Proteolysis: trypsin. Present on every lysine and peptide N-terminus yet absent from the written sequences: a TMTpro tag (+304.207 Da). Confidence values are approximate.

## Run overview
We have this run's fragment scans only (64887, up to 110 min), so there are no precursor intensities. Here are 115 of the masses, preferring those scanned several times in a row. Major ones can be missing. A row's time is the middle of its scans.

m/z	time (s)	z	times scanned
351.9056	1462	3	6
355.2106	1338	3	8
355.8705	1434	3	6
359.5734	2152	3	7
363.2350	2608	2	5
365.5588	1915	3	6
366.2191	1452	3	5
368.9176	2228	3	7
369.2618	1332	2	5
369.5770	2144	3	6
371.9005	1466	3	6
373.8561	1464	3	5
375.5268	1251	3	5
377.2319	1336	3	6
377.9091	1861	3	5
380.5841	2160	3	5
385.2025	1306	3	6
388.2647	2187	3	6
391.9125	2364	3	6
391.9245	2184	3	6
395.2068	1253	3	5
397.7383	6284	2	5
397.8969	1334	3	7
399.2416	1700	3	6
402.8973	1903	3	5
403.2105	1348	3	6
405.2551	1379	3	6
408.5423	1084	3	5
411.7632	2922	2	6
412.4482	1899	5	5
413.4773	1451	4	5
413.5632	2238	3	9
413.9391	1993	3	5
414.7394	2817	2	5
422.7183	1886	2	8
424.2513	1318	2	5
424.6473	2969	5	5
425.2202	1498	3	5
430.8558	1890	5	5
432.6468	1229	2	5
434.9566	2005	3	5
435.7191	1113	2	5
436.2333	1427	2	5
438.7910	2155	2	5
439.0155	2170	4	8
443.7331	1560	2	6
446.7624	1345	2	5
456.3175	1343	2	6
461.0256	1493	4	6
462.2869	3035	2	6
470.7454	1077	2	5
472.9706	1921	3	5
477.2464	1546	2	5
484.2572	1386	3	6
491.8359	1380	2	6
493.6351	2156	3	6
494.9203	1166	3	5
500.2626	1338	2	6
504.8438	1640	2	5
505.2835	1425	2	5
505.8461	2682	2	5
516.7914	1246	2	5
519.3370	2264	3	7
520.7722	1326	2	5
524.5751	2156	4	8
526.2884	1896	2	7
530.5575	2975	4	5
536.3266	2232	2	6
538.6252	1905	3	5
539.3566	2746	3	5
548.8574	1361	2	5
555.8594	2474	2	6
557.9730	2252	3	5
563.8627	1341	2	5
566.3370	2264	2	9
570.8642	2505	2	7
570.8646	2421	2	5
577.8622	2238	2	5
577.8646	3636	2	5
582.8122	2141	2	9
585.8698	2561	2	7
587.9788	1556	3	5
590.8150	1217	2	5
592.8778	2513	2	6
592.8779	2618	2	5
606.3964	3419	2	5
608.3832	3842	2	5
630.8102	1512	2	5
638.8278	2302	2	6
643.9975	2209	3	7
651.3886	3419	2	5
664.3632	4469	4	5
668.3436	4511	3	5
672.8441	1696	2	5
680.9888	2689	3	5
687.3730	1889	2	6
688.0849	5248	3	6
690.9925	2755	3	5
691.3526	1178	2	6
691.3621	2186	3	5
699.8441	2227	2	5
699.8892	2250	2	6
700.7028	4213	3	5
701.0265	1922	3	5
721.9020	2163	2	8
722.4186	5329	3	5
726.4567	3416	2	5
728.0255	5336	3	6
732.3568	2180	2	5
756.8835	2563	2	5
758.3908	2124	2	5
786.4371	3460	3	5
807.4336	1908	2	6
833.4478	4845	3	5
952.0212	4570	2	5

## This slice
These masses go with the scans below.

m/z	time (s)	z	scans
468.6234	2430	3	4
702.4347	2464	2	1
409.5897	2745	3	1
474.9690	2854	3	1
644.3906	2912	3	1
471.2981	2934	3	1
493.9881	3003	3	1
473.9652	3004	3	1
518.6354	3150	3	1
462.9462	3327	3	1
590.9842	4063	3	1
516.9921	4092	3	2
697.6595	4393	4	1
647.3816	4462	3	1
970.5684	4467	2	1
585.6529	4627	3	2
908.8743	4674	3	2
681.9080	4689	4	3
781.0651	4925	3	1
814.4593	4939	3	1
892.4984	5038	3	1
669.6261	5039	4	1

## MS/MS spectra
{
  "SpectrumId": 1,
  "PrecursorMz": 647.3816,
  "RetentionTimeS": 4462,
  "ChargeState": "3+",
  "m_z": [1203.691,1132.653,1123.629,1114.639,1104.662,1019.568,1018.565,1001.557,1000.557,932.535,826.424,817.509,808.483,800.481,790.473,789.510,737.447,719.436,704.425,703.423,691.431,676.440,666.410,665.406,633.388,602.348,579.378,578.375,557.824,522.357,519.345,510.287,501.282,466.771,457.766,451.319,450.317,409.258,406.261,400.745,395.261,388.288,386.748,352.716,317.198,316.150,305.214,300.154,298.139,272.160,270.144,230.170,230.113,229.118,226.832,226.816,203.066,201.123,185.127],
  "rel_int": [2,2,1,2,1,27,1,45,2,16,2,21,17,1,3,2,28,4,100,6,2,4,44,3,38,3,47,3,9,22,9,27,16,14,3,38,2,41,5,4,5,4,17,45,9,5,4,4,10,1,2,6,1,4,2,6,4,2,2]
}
Candidates, best first:
#1 TLNAIDSLAASGAK | high, 99%
Ions assigned: 185.127 is internal AI | 201.123 is internal SL | 203.066 is internal DS | 229.118 is internal ID | 230.113 is internal AAS | 272.160 is internal SLA | 298.139 is internal IDS-H2O | 300.154 is internal AID | 305.214 is tag ion | 316.150 is internal IDS | 406.261 is b1 | 451.319 is y1 | 519.345 is b2 | 522.357 is y2 | 579.378 is y3 | 633.388 is b3 | 666.410 is y4 | 704.425 is b4 | 719.436 is y5-H2O | 737.447 is y5 | 789.510 is a5 | 790.473 is y6-H2O | 800.481 is b5-NH3 | 808.483 is y6 | 817.509 is b5 | 932.535 is b6 | 1001.557 is b7-H2O | 1019.568 is b7 | 1104.662 is a8 | 1114.639 is b8-H2O | 1123.629 is y9 | 1132.653 is b8 | 1203.691 is b9

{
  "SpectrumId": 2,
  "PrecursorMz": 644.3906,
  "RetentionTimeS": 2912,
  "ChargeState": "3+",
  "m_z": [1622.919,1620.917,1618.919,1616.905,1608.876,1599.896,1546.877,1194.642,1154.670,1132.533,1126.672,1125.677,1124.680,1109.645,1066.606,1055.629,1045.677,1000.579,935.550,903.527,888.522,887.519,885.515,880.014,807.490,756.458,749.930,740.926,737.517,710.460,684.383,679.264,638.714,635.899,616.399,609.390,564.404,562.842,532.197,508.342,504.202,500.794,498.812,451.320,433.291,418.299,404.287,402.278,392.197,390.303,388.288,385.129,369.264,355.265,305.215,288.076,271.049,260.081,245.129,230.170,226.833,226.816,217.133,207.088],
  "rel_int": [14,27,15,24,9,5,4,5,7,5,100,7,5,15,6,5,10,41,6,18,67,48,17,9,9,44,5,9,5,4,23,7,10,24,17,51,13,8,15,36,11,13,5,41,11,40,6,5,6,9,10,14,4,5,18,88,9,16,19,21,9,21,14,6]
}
Candidates, best first:
#1 KQMQNELK | fairly high, 90%
Ions assigned: 305.215 is tag ion | 369.264 is b1++ | 433.291 is b2++ | 451.320 is y1 | 498.812 is b3++ | 562.842 is b4++ | 564.404 is y2 | 638.714 is p-NH3+++ | 684.383 is b6++ | 737.517 is b1 | 740.926 is b7++ | 807.490 is y4 | 935.550 is y5 | 1124.680 is b4 | 1194.642 is y7

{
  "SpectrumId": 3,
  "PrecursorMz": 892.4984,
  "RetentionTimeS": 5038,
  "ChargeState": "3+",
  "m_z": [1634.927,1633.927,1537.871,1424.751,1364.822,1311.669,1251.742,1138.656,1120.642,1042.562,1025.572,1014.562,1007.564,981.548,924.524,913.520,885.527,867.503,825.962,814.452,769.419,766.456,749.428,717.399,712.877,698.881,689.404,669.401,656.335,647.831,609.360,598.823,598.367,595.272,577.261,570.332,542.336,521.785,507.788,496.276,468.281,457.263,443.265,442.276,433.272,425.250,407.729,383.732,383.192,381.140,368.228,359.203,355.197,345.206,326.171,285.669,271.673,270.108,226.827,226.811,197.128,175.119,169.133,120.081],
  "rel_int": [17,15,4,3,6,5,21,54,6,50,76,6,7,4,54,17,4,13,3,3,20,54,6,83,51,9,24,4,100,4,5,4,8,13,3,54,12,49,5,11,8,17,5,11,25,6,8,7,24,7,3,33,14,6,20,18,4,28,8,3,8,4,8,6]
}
Candidates, best first:
#1 QHFPVEPGDLLLTGTPAGVGPIR | high, 99%
Ions assigned: 120.081 is immonium F | 169.133 is internal PV-CO | 175.119 is y1 | 197.128 is internal PV | 270.108 is internal PGD | 285.669 is b2++ | 326.171 is internal PVE | 359.203 is b3++ | 368.228 is y3-NH3 | 383.192 is internal VEPG | 383.732 is y8++ | 407.729 is b4++ | 425.250 is y4-NH3 | 433.272 is b1 | 442.276 is y4 | 457.263 is b5++ | 496.276 is internal PGDLL | 521.785 is b6++ | 542.336 is a2 | 570.332 is b2 | 595.272 is internal PVEPGD | 598.367 is y6 | 598.823 is b8++ | 609.360 is internal PGDLLL | 656.335 is b9++ | 669.401 is y7 | 689.404 is a3 | 712.877 is b10++ | 717.399 is b3 | 749.428 is y8-NH3 | 766.456 is y8 | 769.419 is b11++ | 814.452 is b4 | 825.962 is b12++ | 867.503 is y9 | 885.527 is a5 | 913.520 is b5 | 924.524 is y10 | 1007.564 is y11-H2O | 1014.562 is a6 | 1025.572 is y11 | 1042.562 is b6 | 1120.642 is y12-H2O | 1138.656 is y12 | 1251.742 is y13 | 1311.669 is b9 | 1364.822 is y14 | 1424.751 is b10 | 1633.927 is y17 | 1634.927 is y17 iso1

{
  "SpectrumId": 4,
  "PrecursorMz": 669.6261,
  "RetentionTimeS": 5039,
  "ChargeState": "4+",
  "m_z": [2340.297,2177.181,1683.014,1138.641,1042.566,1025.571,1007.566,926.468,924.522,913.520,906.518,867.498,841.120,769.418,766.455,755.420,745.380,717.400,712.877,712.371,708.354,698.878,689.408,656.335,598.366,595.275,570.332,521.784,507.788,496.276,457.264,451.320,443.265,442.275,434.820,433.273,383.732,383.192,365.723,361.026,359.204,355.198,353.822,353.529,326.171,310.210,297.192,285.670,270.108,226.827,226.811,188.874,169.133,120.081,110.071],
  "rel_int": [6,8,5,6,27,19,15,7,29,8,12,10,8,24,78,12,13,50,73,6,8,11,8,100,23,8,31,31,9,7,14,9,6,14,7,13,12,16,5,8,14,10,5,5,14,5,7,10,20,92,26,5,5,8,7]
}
Same neutral mass as scan 3, in a different charge state and at about the same time. Recurring here: that scan's b11++, y4, y6, y8, y8++, y9, y10 and y11.
Candidates, best first:
#1 QHFPVEPGDLLLTGTPAGVGPIR | high, 99%
Ions assigned: 110.071 is immonium H | 120.081 is immonium F | 270.108 is internal PGD | 285.670 is b2++ | 326.171 is internal PVE | 359.204 is b3++ | 383.192 is internal VEPG | 383.732 is y8++ | 433.273 is b1 | 442.275 is y4 | 457.264 is b5++ | 496.276 is internal PGDLL | 521.784 is b6++ | 570.332 is b2 | 595.275 is internal PVEPGD | 598.366 is y6 | 656.335 is b9++ | 689.408 is a3 | 712.877 is b10++ | 717.400 is b3 | 766.455 is y8 | 769.418 is b11++ | 867.498 is y9 | 906.518 is y10-H2O | 913.520 is b5 | 924.522 is y10 | 1007.566 is y11-H2O | 1025.571 is y11 | 1042.566 is b6

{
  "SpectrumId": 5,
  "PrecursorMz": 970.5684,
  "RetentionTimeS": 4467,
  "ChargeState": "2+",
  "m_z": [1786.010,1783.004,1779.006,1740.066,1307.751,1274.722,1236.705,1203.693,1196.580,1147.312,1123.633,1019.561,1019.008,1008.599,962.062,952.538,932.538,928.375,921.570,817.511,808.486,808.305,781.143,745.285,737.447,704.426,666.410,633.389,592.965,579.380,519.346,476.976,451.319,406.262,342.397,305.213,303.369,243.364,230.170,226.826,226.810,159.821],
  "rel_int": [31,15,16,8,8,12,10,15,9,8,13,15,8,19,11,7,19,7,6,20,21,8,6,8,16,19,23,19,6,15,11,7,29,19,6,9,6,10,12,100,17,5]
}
Same neutral mass as scan 1, at another charge and at about the same time. Shared peaks include that scan's b7, b9, y1, y3, y4, y5, y6 and y9.
Candidates, best first:
#1 TLNAIDSLAASGAK | high, 99%
Ions assigned: 305.213 is tag ion | 406.262 is b1 | 451.319 is y1 | 519.346 is b2 | 579.380 is y3 | 633.389 is b3 | 666.410 is y4 | 704.426 is b4 | 737.447 is y5 | 808.486 is y6 | 817.511 is b5 | 921.570 is y7 | 932.538 is b6 | 962.062 is p-NH3++ | 1008.599 is y8 | 1019.561 is b7 | 1123.633 is y9 | 1203.693 is b9 | 1236.705 is y10 | 1274.722 is b10 | 1307.751 is y11

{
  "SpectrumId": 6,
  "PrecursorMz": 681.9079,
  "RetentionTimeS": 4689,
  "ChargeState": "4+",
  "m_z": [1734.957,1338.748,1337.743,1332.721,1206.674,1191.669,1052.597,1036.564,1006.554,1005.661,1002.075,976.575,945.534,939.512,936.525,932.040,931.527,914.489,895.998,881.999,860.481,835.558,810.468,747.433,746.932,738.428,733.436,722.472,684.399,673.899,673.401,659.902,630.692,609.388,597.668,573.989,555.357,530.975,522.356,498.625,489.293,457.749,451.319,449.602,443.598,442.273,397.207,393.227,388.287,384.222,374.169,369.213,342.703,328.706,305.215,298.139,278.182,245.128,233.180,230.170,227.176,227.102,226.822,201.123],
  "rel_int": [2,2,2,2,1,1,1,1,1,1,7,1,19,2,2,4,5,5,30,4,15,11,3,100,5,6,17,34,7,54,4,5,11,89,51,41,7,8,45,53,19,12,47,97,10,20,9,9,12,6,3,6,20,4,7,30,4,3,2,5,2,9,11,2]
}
Candidates, best first:
#1 HLETEKFPEAVLLSAK | high, 99%
Ions assigned: 201.123 is internal LS | 227.102 is internal PE | 227.176 is internal LL | 245.128 is internal FP | 278.182 is b2++ | 298.139 is internal PEA | 305.215 is tag ion | 342.703 is b3++ | 374.169 is internal FPE | 384.222 is b4-H2O++ | 393.227 is b4++ | 397.207 is internal PEAV | 442.273 is b1 | 449.602 is b6+++ | 451.319 is y1 | 457.749 is b5++ | 498.625 is b7+++ | 522.356 is y2 | 530.975 is b8+++ | 555.357 is b2 | 573.989 is b9+++ | 597.668 is b10+++ | 609.388 is y3 | 630.692 is b11+++ | 673.899 is b6++ | 684.399 is b3 | 722.472 is y4 | 738.428 is b7-H2O++ | 747.433 is b7++ | 810.468 is internal TEKF | 835.558 is y5 | 860.481 is b9++ | 895.998 is b10++ | 914.489 is b5 | 936.525 is b11-H2O++ | 945.534 is b11++ | 1002.075 is b12++ | 1005.661 is y7

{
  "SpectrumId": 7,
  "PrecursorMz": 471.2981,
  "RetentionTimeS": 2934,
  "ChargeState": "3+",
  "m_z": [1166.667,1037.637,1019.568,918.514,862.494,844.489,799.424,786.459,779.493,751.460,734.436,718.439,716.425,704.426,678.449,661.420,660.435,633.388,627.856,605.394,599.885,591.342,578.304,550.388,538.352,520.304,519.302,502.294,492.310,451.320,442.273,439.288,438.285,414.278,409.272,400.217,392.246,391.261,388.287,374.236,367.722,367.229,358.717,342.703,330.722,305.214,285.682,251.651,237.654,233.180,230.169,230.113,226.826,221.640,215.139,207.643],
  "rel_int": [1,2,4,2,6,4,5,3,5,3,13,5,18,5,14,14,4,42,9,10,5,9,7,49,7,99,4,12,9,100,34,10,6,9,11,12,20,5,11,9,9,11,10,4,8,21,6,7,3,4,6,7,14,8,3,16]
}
Candidates, best first:
#1 SQLTQVK | fairly high, 95%
Ions assigned: 215.139 is internal LT | 230.113 is internal TQ | 305.214 is tag ion | 392.246 is b1 | 451.320 is y1 | 492.310 is a2 | 502.294 is b2-H2O | 520.304 is b2 | 550.388 is y2 | 605.394 is a3 | 633.388 is b3 | 660.435 is y3-H2O | 661.420 is y3-NH3 | 678.449 is y3 | 716.425 is b4-H2O | 734.436 is b4 | 779.493 is y4 | 844.489 is b5-H2O | 862.494 is b5

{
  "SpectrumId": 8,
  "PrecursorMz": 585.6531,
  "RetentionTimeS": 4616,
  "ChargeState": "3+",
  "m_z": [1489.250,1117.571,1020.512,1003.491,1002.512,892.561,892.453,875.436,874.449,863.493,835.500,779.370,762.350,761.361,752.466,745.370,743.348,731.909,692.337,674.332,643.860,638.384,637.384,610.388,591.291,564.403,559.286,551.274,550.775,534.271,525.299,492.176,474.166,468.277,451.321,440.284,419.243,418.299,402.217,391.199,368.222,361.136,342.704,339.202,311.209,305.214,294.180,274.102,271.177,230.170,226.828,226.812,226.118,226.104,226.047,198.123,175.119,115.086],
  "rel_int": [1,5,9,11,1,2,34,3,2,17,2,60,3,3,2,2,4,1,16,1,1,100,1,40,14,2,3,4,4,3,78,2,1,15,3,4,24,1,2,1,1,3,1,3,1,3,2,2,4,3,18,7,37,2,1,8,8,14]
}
Candidates, best first:
#1 YGIPQISTGDMLR | high, 99%
Ions assigned: 175.119 is y1 | 198.123 is internal PQ-CO | 226.118 is internal PQ | 271.177 is y2-NH3 | 274.102 is internal TGD | 305.214 is tag ion | 339.202 is internal IPQ | 361.136 is internal STGD | 402.217 is y3-NH3 | 419.243 is y3 | 440.284 is a1 | 468.277 is b1 | 525.299 is b2 | 534.271 is y4 | 550.775 is y10-NH3++ | 551.274 is y10-NH3++ iso1 | 559.286 is y10++ | 591.291 is y5 | 610.388 is a3 | 638.384 is b3 | 674.332 is y6-H2O | 692.337 is y6 | 761.361 is y7-H2O | 762.350 is y7-NH3 | 779.370 is y7 | 835.500 is a5 | 863.493 is b5 | 874.449 is y8-H2O | 875.436 is y8-NH3 | 892.453 is y8 | 1002.512 is y9-H2O | 1003.491 is y9-NH3 | 1020.512 is y9 | 1117.571 is y10

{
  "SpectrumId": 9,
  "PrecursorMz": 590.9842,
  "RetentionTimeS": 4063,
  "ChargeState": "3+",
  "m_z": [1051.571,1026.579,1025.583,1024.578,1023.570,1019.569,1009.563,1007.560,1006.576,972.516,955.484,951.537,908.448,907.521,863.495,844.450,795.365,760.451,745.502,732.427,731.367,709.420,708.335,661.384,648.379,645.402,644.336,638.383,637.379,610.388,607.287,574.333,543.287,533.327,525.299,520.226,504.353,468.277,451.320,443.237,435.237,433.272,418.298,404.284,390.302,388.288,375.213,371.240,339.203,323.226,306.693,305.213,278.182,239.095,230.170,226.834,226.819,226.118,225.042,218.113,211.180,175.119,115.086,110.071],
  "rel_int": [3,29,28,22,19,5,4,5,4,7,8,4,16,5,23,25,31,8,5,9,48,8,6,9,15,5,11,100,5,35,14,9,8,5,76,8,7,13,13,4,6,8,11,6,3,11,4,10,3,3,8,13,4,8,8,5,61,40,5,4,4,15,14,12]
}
Against scan 8, this peptide measures about 15.99 Da heavier. Recurring here: that scan's b1, b2, b3, b5 and y1. Shifted by that mass: that scan's y3 to 435.237, y5 to 607.287, y6 to 708.335, y7 to 795.365, y8 to 908.448.
Candidates, best first:
#1 YGIPQISTGDM(ox)LR | high, 99%
Ions assigned: 175.119 is y1 | 305.213 is tag ion | 339.203 is internal IPQ | 371.240 is y3-CH4SO | 435.237 is y3 | 468.277 is b1 | 525.299 is b2 | 543.287 is y5-CH4SO | 607.287 is y5 | 610.388 is a3 | 638.383 is b3 | 644.336 is y6-CH4SO | 708.335 is y6 | 731.367 is y7-CH4SO | 795.365 is y7 | 844.450 is y8-CH4SO | 863.495 is b5 | 908.448 is y8 | 972.516 is y9-CH4SO

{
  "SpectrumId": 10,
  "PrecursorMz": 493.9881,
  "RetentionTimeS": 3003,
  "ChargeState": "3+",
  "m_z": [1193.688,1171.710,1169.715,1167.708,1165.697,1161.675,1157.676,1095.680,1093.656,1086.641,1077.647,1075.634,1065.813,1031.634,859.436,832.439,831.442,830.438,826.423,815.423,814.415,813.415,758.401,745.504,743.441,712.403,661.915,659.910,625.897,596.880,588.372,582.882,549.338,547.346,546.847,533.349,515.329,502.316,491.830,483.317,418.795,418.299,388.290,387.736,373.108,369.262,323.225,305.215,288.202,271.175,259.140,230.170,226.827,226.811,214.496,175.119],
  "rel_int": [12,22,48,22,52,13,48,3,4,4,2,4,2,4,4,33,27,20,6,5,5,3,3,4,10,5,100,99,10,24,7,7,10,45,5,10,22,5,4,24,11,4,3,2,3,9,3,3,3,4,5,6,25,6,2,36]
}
Candidates, best first:
#1 KVEQVLR | high, 99%
Ions assigned: 175.119 is y1 | 271.175 is y2-NH3 | 288.202 is y2 | 305.215 is tag ion | 369.262 is b1++ | 418.795 is b2++ | 483.317 is b3++ | 515.329 is y4 | 547.346 is b4++ | 588.372 is b5-NH3++ | 596.880 is b5++ | 743.441 is y6

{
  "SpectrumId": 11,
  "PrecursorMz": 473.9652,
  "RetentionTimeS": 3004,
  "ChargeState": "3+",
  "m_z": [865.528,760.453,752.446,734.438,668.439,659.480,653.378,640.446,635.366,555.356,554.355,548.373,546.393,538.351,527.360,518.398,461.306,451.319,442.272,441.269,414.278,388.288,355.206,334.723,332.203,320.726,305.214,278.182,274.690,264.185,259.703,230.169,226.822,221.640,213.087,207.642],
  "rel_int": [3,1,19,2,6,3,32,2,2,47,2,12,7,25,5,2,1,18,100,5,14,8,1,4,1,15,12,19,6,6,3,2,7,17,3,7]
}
Candidates, best first:
#1 HLIVDSK | high, 99%
Ions assigned: 221.640 is b1++ | 278.182 is b2++ | 305.214 is tag ion | 334.723 is b3++ | 414.278 is a1 | 441.269 is internal LIVD | 442.272 is b1 | 451.319 is y1 | 527.360 is a2 | 538.351 is y2 | 555.356 is b2 | 635.366 is y3-H2O | 640.446 is a3 | 653.378 is y3 | 668.439 is b3 | 734.438 is y4-H2O | 752.446 is y4 | 865.528 is y5

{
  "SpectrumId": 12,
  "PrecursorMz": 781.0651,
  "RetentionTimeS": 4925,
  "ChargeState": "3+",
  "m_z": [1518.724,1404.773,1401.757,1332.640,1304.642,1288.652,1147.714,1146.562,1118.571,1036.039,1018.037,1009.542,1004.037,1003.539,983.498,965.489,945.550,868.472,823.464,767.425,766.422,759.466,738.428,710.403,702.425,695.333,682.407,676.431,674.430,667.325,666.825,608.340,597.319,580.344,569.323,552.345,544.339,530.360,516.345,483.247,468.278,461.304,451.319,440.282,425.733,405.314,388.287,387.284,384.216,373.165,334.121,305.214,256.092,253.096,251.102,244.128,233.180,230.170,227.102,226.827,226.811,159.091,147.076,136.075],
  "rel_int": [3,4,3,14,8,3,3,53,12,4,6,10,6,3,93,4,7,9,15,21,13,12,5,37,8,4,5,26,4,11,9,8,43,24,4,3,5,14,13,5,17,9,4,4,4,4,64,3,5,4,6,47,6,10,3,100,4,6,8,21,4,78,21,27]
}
Candidates, best first:
#1 YEIGTDYWWM(ox)KPQ | high, 99%
Ions assigned: 136.075 is immonium Y | 147.076 is y1 | 159.091 is immonium W | 227.102 is y2-NH3 | 244.128 is y2 | 305.214 is tag ion | 334.121 is internal WM(ox) | 373.165 is internal WW | 440.282 is a1 | 468.278 is b1 | 530.360 is internal KP | 552.345 is internal M(ox)K-CO | 569.323 is a2 | 580.344 is internal M(ox)K | 597.319 is b2 | 676.431 is y3 | 682.407 is a3 | 710.403 is b3 | 759.466 is y4-CH4SO | 766.422 is internal WM(ox)K | 767.425 is b4 | 823.464 is y4 | 868.472 is b5 | 945.550 is y5-CH4SO | 965.489 is b6-H2O | 983.498 is b6 | 1009.542 is y5 | 1118.571 is a7 | 1146.562 is b7 | 1304.642 is a8 | 1332.640 is b8 | 1518.724 is b9

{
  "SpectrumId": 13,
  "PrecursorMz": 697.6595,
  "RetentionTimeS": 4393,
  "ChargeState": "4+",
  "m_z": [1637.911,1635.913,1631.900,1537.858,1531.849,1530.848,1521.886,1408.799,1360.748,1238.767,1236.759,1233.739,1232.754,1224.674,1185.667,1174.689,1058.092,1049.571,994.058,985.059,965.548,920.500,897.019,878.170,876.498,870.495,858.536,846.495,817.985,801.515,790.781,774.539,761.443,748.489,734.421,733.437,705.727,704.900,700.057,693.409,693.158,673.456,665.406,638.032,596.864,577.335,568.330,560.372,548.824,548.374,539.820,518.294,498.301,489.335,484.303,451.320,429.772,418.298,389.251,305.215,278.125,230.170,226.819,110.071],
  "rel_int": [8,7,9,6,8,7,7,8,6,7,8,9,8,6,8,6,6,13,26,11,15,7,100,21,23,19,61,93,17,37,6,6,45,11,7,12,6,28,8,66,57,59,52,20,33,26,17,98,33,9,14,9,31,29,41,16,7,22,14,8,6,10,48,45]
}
Candidates, best first:
#1 LAAIQGHTGIITDKEIELTR | high, 99%
Ions assigned: 110.071 is immonium H | 305.215 is tag ion | 389.251 is y3 | 418.298 is b1 | 489.335 is b2 | 498.301 is b7++ | 518.294 is y4 | 539.820 is b8-H2O++ | 548.824 is b8++ | 560.372 is b3 | 568.330 is b9-H2O++ | 577.335 is b9++ | 596.864 is y7++ | 673.456 is b4 | 693.158 is p-H2O++++ | 693.409 is p-NH3++++ | 704.900 is y9++ | 705.727 is y16+++ | 761.443 is y10++ | 790.781 is y19+++ | 801.515 is b5 | 817.985 is y11++ | 846.495 is y12++ | 858.536 is b6 | 897.019 is y13++ | 965.548 is y14++ | 985.059 is y15-H2O++ | 994.058 is y15++ | 1049.571 is y16-NH3++ | 1058.092 is y16++ | 1185.667 is y19++ | 1408.799 is y9 | 1521.886 is y10

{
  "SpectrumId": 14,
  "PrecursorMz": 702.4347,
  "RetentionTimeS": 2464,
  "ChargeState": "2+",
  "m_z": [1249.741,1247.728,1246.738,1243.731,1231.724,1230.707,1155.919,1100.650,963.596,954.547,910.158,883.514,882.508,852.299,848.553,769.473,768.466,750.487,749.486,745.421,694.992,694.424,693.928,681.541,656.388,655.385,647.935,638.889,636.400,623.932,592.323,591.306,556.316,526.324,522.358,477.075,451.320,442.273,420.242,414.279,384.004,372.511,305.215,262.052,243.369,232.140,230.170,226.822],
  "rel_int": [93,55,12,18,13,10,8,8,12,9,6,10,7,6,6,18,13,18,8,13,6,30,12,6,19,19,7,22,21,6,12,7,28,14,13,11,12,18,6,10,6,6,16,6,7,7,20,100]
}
Candidates, best first:
#1 HNVLNAK | high, 99%
Ions assigned: 305.215 is tag ion | 414.279 is a1 | 442.273 is b1 | 451.320 is y1 | 522.358 is y2 | 556.316 is b2 | 636.400 is y3 | 655.385 is b3 | 749.486 is y4 | 768.466 is b4 | 848.553 is y5 | 882.508 is b5

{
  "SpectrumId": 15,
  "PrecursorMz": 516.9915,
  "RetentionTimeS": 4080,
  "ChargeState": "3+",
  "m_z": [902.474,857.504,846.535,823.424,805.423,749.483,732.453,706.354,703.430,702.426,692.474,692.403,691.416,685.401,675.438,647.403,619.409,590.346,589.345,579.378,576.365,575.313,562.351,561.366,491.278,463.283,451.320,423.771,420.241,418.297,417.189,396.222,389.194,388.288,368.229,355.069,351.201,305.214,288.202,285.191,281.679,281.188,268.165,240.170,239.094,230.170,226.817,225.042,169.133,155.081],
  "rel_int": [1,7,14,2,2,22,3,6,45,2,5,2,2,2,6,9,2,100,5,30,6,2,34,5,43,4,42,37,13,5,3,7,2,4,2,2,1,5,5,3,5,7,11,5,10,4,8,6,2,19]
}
Candidates, best first:
#1 DAVIPGLQK | low, 50%
#2 DAVIPGIQK | low, 50%
Leucine and isoleucine cannot be told apart here.
Ions assigned (best match): 155.081 is internal PG | 268.165 is internal IPG | 281.679 is y2-NH3++ | 305.214 is tag ion | 396.222 is internal PGLQ | 420.241 is b1 | 423.771 is y5++ | 451.320 is y1 | 463.283 is a2 | 491.278 is b2 | 561.366 is y2-H2O | 562.351 is a3 | 579.378 is y2 | 590.346 is b3 | 675.438 is y3-NH3 | 703.430 is b4 | 732.453 is y4-NH3 | 749.483 is y4 | 846.535 is y5 | 857.504 is b6

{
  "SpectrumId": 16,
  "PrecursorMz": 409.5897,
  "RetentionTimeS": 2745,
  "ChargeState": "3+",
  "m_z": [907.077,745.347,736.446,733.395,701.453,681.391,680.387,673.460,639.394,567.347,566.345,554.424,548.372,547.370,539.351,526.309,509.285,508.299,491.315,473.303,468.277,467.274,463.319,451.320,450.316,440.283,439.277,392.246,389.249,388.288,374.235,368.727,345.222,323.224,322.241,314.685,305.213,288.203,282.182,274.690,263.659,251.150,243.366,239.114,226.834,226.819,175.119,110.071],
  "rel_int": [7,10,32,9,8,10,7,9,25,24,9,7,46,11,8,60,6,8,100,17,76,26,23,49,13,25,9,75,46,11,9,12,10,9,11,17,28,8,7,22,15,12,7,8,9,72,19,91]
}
Candidates, best first:
#1 SVPLHTLR | high, 99%
Ions assigned: 110.071 is immonium H | 175.119 is y1 | 239.114 is internal HT | 251.150 is internal LH | 263.659 is y4++ | 288.203 is y2 | 305.213 is tag ion | 368.727 is y6++ | 389.249 is y3 | 392.246 is b1 | 463.319 is a2 | 473.303 is b2-H2O | 491.315 is b2 | 508.299 is y4-H2O | 509.285 is y4-NH3 | 526.309 is y4 | 639.394 is y5 | 673.460 is a4 | 701.453 is b4 | 736.446 is y6

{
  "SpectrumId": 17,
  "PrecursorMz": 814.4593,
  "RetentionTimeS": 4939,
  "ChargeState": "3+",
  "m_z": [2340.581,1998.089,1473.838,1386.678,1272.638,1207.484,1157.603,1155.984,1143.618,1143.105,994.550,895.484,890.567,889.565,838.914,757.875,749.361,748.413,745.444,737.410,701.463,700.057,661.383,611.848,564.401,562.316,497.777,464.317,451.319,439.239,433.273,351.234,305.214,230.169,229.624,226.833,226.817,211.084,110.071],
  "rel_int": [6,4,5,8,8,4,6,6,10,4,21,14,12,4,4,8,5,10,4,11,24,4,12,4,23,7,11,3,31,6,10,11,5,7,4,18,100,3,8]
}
Candidates, best first:
#1 QEVSFVYDNQLLHLK | high, 99%
Ions assigned: 110.071 is immonium H | 305.214 is tag ion | 351.234 is y3++ | 433.273 is b1 | 451.319 is y1 | 464.317 is y5++ | 562.316 is b2 | 564.401 is y2 | 661.383 is b3 | 701.463 is y3 | 748.413 is b4 | 895.484 is b5 | 994.550 is b6 | 1157.603 is b7 | 1272.638 is b8 | 1386.678 is b9

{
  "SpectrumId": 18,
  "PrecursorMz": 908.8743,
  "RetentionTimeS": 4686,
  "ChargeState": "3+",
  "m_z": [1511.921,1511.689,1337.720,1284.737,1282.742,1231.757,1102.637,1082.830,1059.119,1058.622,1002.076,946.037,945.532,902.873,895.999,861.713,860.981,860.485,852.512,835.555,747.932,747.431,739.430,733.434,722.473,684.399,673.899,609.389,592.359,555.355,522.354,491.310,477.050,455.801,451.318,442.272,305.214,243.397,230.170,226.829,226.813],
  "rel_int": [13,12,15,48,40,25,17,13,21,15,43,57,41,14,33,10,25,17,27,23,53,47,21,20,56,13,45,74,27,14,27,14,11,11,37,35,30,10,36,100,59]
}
The same neutral mass as scan 6, in a different charge state and at about the same time. The peaks in common include that scan's b10++, b11++, b12++, y1, y2, y3, y4 and y5.
Candidates, best first:
#1 HLETEKFPEAVLLSAK | high, 99%
Ions assigned: 305.214 is tag ion | 442.272 is b1 | 451.318 is y1 | 522.354 is y2 | 555.355 is b2 | 592.359 is y3-NH3 | 609.389 is y3 | 673.899 is b6++ | 684.399 is b3 | 722.473 is y4 | 747.431 is b7++ | 747.932 is b7++ iso1 | 835.555 is y5 | 860.485 is b9++ | 860.981 is b9++ iso1 | 895.999 is b10++ | 902.873 is p-H2O+++ | 945.532 is b11++ | 946.037 is b11++ iso1 | 1002.076 is b12++ | 1058.622 is b13++ | 1059.119 is b13++ iso1 | 1231.757 is y9

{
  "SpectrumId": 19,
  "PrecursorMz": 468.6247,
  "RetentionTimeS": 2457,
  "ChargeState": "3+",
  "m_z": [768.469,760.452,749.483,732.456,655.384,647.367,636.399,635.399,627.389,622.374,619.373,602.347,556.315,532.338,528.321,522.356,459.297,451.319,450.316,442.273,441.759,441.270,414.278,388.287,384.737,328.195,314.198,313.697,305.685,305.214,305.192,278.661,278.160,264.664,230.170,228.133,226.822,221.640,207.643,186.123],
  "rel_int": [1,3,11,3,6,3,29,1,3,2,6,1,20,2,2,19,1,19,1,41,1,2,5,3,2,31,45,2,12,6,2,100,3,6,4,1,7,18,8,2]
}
The same neutral mass as scan 14, at another charge and at about the same time. The peaks in common include that scan's b1, b2, b3, b4, y1, y2, y3 and y4.
Candidates, best first:
#1 HNVLNAK | high, 99%
Ions assigned: 221.640 is b1++ | 228.133 is internal LN | 278.661 is b2++ | 305.214 is tag ion | 328.195 is b3++ | 384.737 is b4++ | 414.278 is a1 | 441.759 is b5++ | 442.273 is b1 | 451.319 is y1 | 522.356 is y2 | 528.321 is a2 | 556.315 is b2 | 619.373 is y3-NH3 | 627.389 is a3 | 636.399 is y3 | 655.384 is b3 | 732.456 is y4-NH3 | 749.483 is y4 | 768.469 is b4

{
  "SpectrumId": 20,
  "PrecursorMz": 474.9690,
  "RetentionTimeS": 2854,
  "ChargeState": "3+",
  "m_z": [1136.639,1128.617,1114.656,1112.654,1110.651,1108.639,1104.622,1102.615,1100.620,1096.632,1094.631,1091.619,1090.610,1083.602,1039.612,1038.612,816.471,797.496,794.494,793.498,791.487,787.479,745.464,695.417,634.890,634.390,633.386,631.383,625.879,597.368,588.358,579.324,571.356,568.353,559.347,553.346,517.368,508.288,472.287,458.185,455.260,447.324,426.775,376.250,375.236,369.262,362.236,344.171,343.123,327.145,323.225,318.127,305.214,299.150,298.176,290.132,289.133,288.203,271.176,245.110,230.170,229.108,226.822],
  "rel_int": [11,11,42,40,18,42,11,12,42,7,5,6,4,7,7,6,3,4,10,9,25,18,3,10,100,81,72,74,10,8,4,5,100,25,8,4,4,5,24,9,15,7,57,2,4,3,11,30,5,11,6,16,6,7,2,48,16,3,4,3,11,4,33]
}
Candidates, best first:
#1 KDVPSLR | high, 99%
Ions assigned: 271.176 is y2-NH3 | 288.203 is y2 | 298.176 is internal PSL | 305.214 is tag ion | 369.262 is b1++ | 375.236 is y3 | 426.775 is b2++ | 455.260 is y4-NH3 | 472.287 is y4 | 553.346 is y5-H2O | 559.347 is b5-H2O++ | 568.353 is b5++ | 571.356 is y5

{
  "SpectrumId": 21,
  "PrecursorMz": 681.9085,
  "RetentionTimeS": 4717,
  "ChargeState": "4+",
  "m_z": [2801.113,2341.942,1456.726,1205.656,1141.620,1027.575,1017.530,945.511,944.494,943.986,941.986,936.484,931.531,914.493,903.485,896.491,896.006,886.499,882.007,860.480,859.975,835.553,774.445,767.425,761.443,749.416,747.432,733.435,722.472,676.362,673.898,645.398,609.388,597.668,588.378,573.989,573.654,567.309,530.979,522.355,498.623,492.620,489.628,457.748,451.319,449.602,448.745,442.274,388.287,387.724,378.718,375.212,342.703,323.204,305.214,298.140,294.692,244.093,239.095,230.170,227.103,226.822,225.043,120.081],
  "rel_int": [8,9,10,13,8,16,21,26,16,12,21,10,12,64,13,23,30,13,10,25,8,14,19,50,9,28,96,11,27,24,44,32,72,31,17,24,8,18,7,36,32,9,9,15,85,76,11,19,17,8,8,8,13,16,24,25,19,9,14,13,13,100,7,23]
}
The same precursor as scan 6 and at about the same time. Recurring here: scan 6's b9+++, b10++, b10+++, y1, y2, y3, y4 and y5.
Candidates, best first:
#1 HLETEKFPEAVLLSAK | high, 99%
Ions assigned: 120.081 is immonium F | 227.103 is internal PE | 298.140 is internal PEA | 305.214 is tag ion | 342.703 is b3++ | 442.274 is b1 | 448.745 is b5-H2O++ | 449.602 is b6+++ | 451.319 is y1 | 457.748 is b5++ | 498.623 is b7+++ | 522.355 is y2 | 530.979 is b8+++ | 573.989 is b9+++ | 597.668 is b10+++ | 609.388 is y3 | 673.898 is b6++ | 722.472 is y4 | 747.432 is b7++ | 835.553 is y5 | 860.480 is b9++ | 886.499 is a5 | 896.006 is b10++ | 914.493 is b5
Another precursor seems to contribute: FDLSFINEEGHK, charge 3, m/z 682.04; its peaks: 567.309 is b2 | 588.378 is y2 | 645.398 is y3 | 767.425 is b4 | 774.445 is y4 | 903.485 is y5 | 1017.530 is y6 | 1027.575 is b6 | 1141.620 is b7 | 1456.726 is b10

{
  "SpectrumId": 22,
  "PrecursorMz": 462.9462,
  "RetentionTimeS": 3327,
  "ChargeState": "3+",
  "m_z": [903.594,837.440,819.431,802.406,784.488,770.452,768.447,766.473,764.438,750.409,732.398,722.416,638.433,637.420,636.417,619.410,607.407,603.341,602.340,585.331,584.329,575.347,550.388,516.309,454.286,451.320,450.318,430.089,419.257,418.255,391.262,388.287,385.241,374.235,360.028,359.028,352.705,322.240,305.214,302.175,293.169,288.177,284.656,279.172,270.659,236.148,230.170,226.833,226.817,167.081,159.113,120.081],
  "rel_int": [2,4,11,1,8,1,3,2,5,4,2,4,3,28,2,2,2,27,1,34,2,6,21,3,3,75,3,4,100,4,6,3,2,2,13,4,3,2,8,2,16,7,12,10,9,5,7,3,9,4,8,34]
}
Candidates, best first:
#1 NPSFSVK | high, 99%
Ions assigned: 120.081 is immonium F | 305.214 is tag ion | 391.262 is a1 | 419.257 is b1 | 451.320 is y1 | 516.309 is b2 | 550.388 is y2 | 575.347 is a3 | 585.331 is b3-H2O | 603.341 is b3 | 619.410 is y3-H2O | 637.420 is y3 | 722.416 is a4 | 732.398 is b4-H2O | 750.409 is b4 | 766.473 is y4-H2O | 784.488 is y4 | 819.431 is b5-H2O | 837.440 is b5

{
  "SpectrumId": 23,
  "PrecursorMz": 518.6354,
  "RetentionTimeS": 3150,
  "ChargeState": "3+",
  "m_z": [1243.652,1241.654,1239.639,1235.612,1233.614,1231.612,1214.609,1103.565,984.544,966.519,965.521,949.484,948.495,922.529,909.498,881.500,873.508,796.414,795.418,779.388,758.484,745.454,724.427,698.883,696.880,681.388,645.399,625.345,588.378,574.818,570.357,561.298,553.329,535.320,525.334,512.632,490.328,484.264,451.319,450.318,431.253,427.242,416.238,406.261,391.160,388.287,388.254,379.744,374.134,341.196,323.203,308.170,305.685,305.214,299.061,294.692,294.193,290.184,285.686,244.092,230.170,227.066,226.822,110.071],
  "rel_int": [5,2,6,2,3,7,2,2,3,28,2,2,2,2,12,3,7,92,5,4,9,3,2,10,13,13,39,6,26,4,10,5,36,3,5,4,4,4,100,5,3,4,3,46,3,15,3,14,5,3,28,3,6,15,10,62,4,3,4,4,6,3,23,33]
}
Candidates, best first:
#1 TFQDLGHK | high, 99%
Ions assigned: 110.071 is immonium H | 244.092 is internal QD | 294.692 is y2++ | 305.214 is tag ion | 308.170 is internal LGH | 323.203 is y3++ | 379.744 is y4++ | 391.160 is internal FQD | 406.261 is b1 | 451.319 is y1 | 512.632 is p-H2O+++ | 525.334 is a2 | 535.320 is b2-H2O | 553.329 is b2 | 574.818 is y7++ | 588.378 is y2 | 645.399 is y3 | 681.388 is b3 | 758.484 is y4 | 779.388 is b4-NH3 | 796.414 is b4 | 873.508 is y5 | 881.500 is a5 | 909.498 is b5 | 949.484 is b6-NH3 | 966.519 is b6 | 984.544 is y6-NH3

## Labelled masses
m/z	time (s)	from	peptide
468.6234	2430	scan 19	HNVLNAK
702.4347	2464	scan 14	HNVLNAK
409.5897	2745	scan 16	SVPLHTLR
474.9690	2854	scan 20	KDVPSLR
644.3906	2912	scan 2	KQMQNELK
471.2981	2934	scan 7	SQLTQVK
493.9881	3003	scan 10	KVEQVLR
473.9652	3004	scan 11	HLIVDSK
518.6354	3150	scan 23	TFQDLGHK
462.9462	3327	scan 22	NPSFSVK
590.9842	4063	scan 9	YGIPQISTGDM(ox)LR
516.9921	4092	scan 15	DAVIPGLQK (I or L uncertain)
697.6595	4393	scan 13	LAAIQGHTGIITDKEIELTR
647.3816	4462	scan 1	TLNAIDSLAASGAK
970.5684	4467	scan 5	TLNAIDSLAASGAK
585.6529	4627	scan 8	YGIPQISTGDMLR
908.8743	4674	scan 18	HLETEKFPEAVLLSAK
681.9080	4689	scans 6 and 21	HLETEKFPEAVLLSAK
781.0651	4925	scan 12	YEIGTDYWWM(ox)KPQ
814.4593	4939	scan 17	QEVSFVYDNQLLHLK
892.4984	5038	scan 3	QHFPVEPGDLLLTGTPAGVGPIR
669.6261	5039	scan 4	QHFPVEPGDLLLTGTPAGVGPIR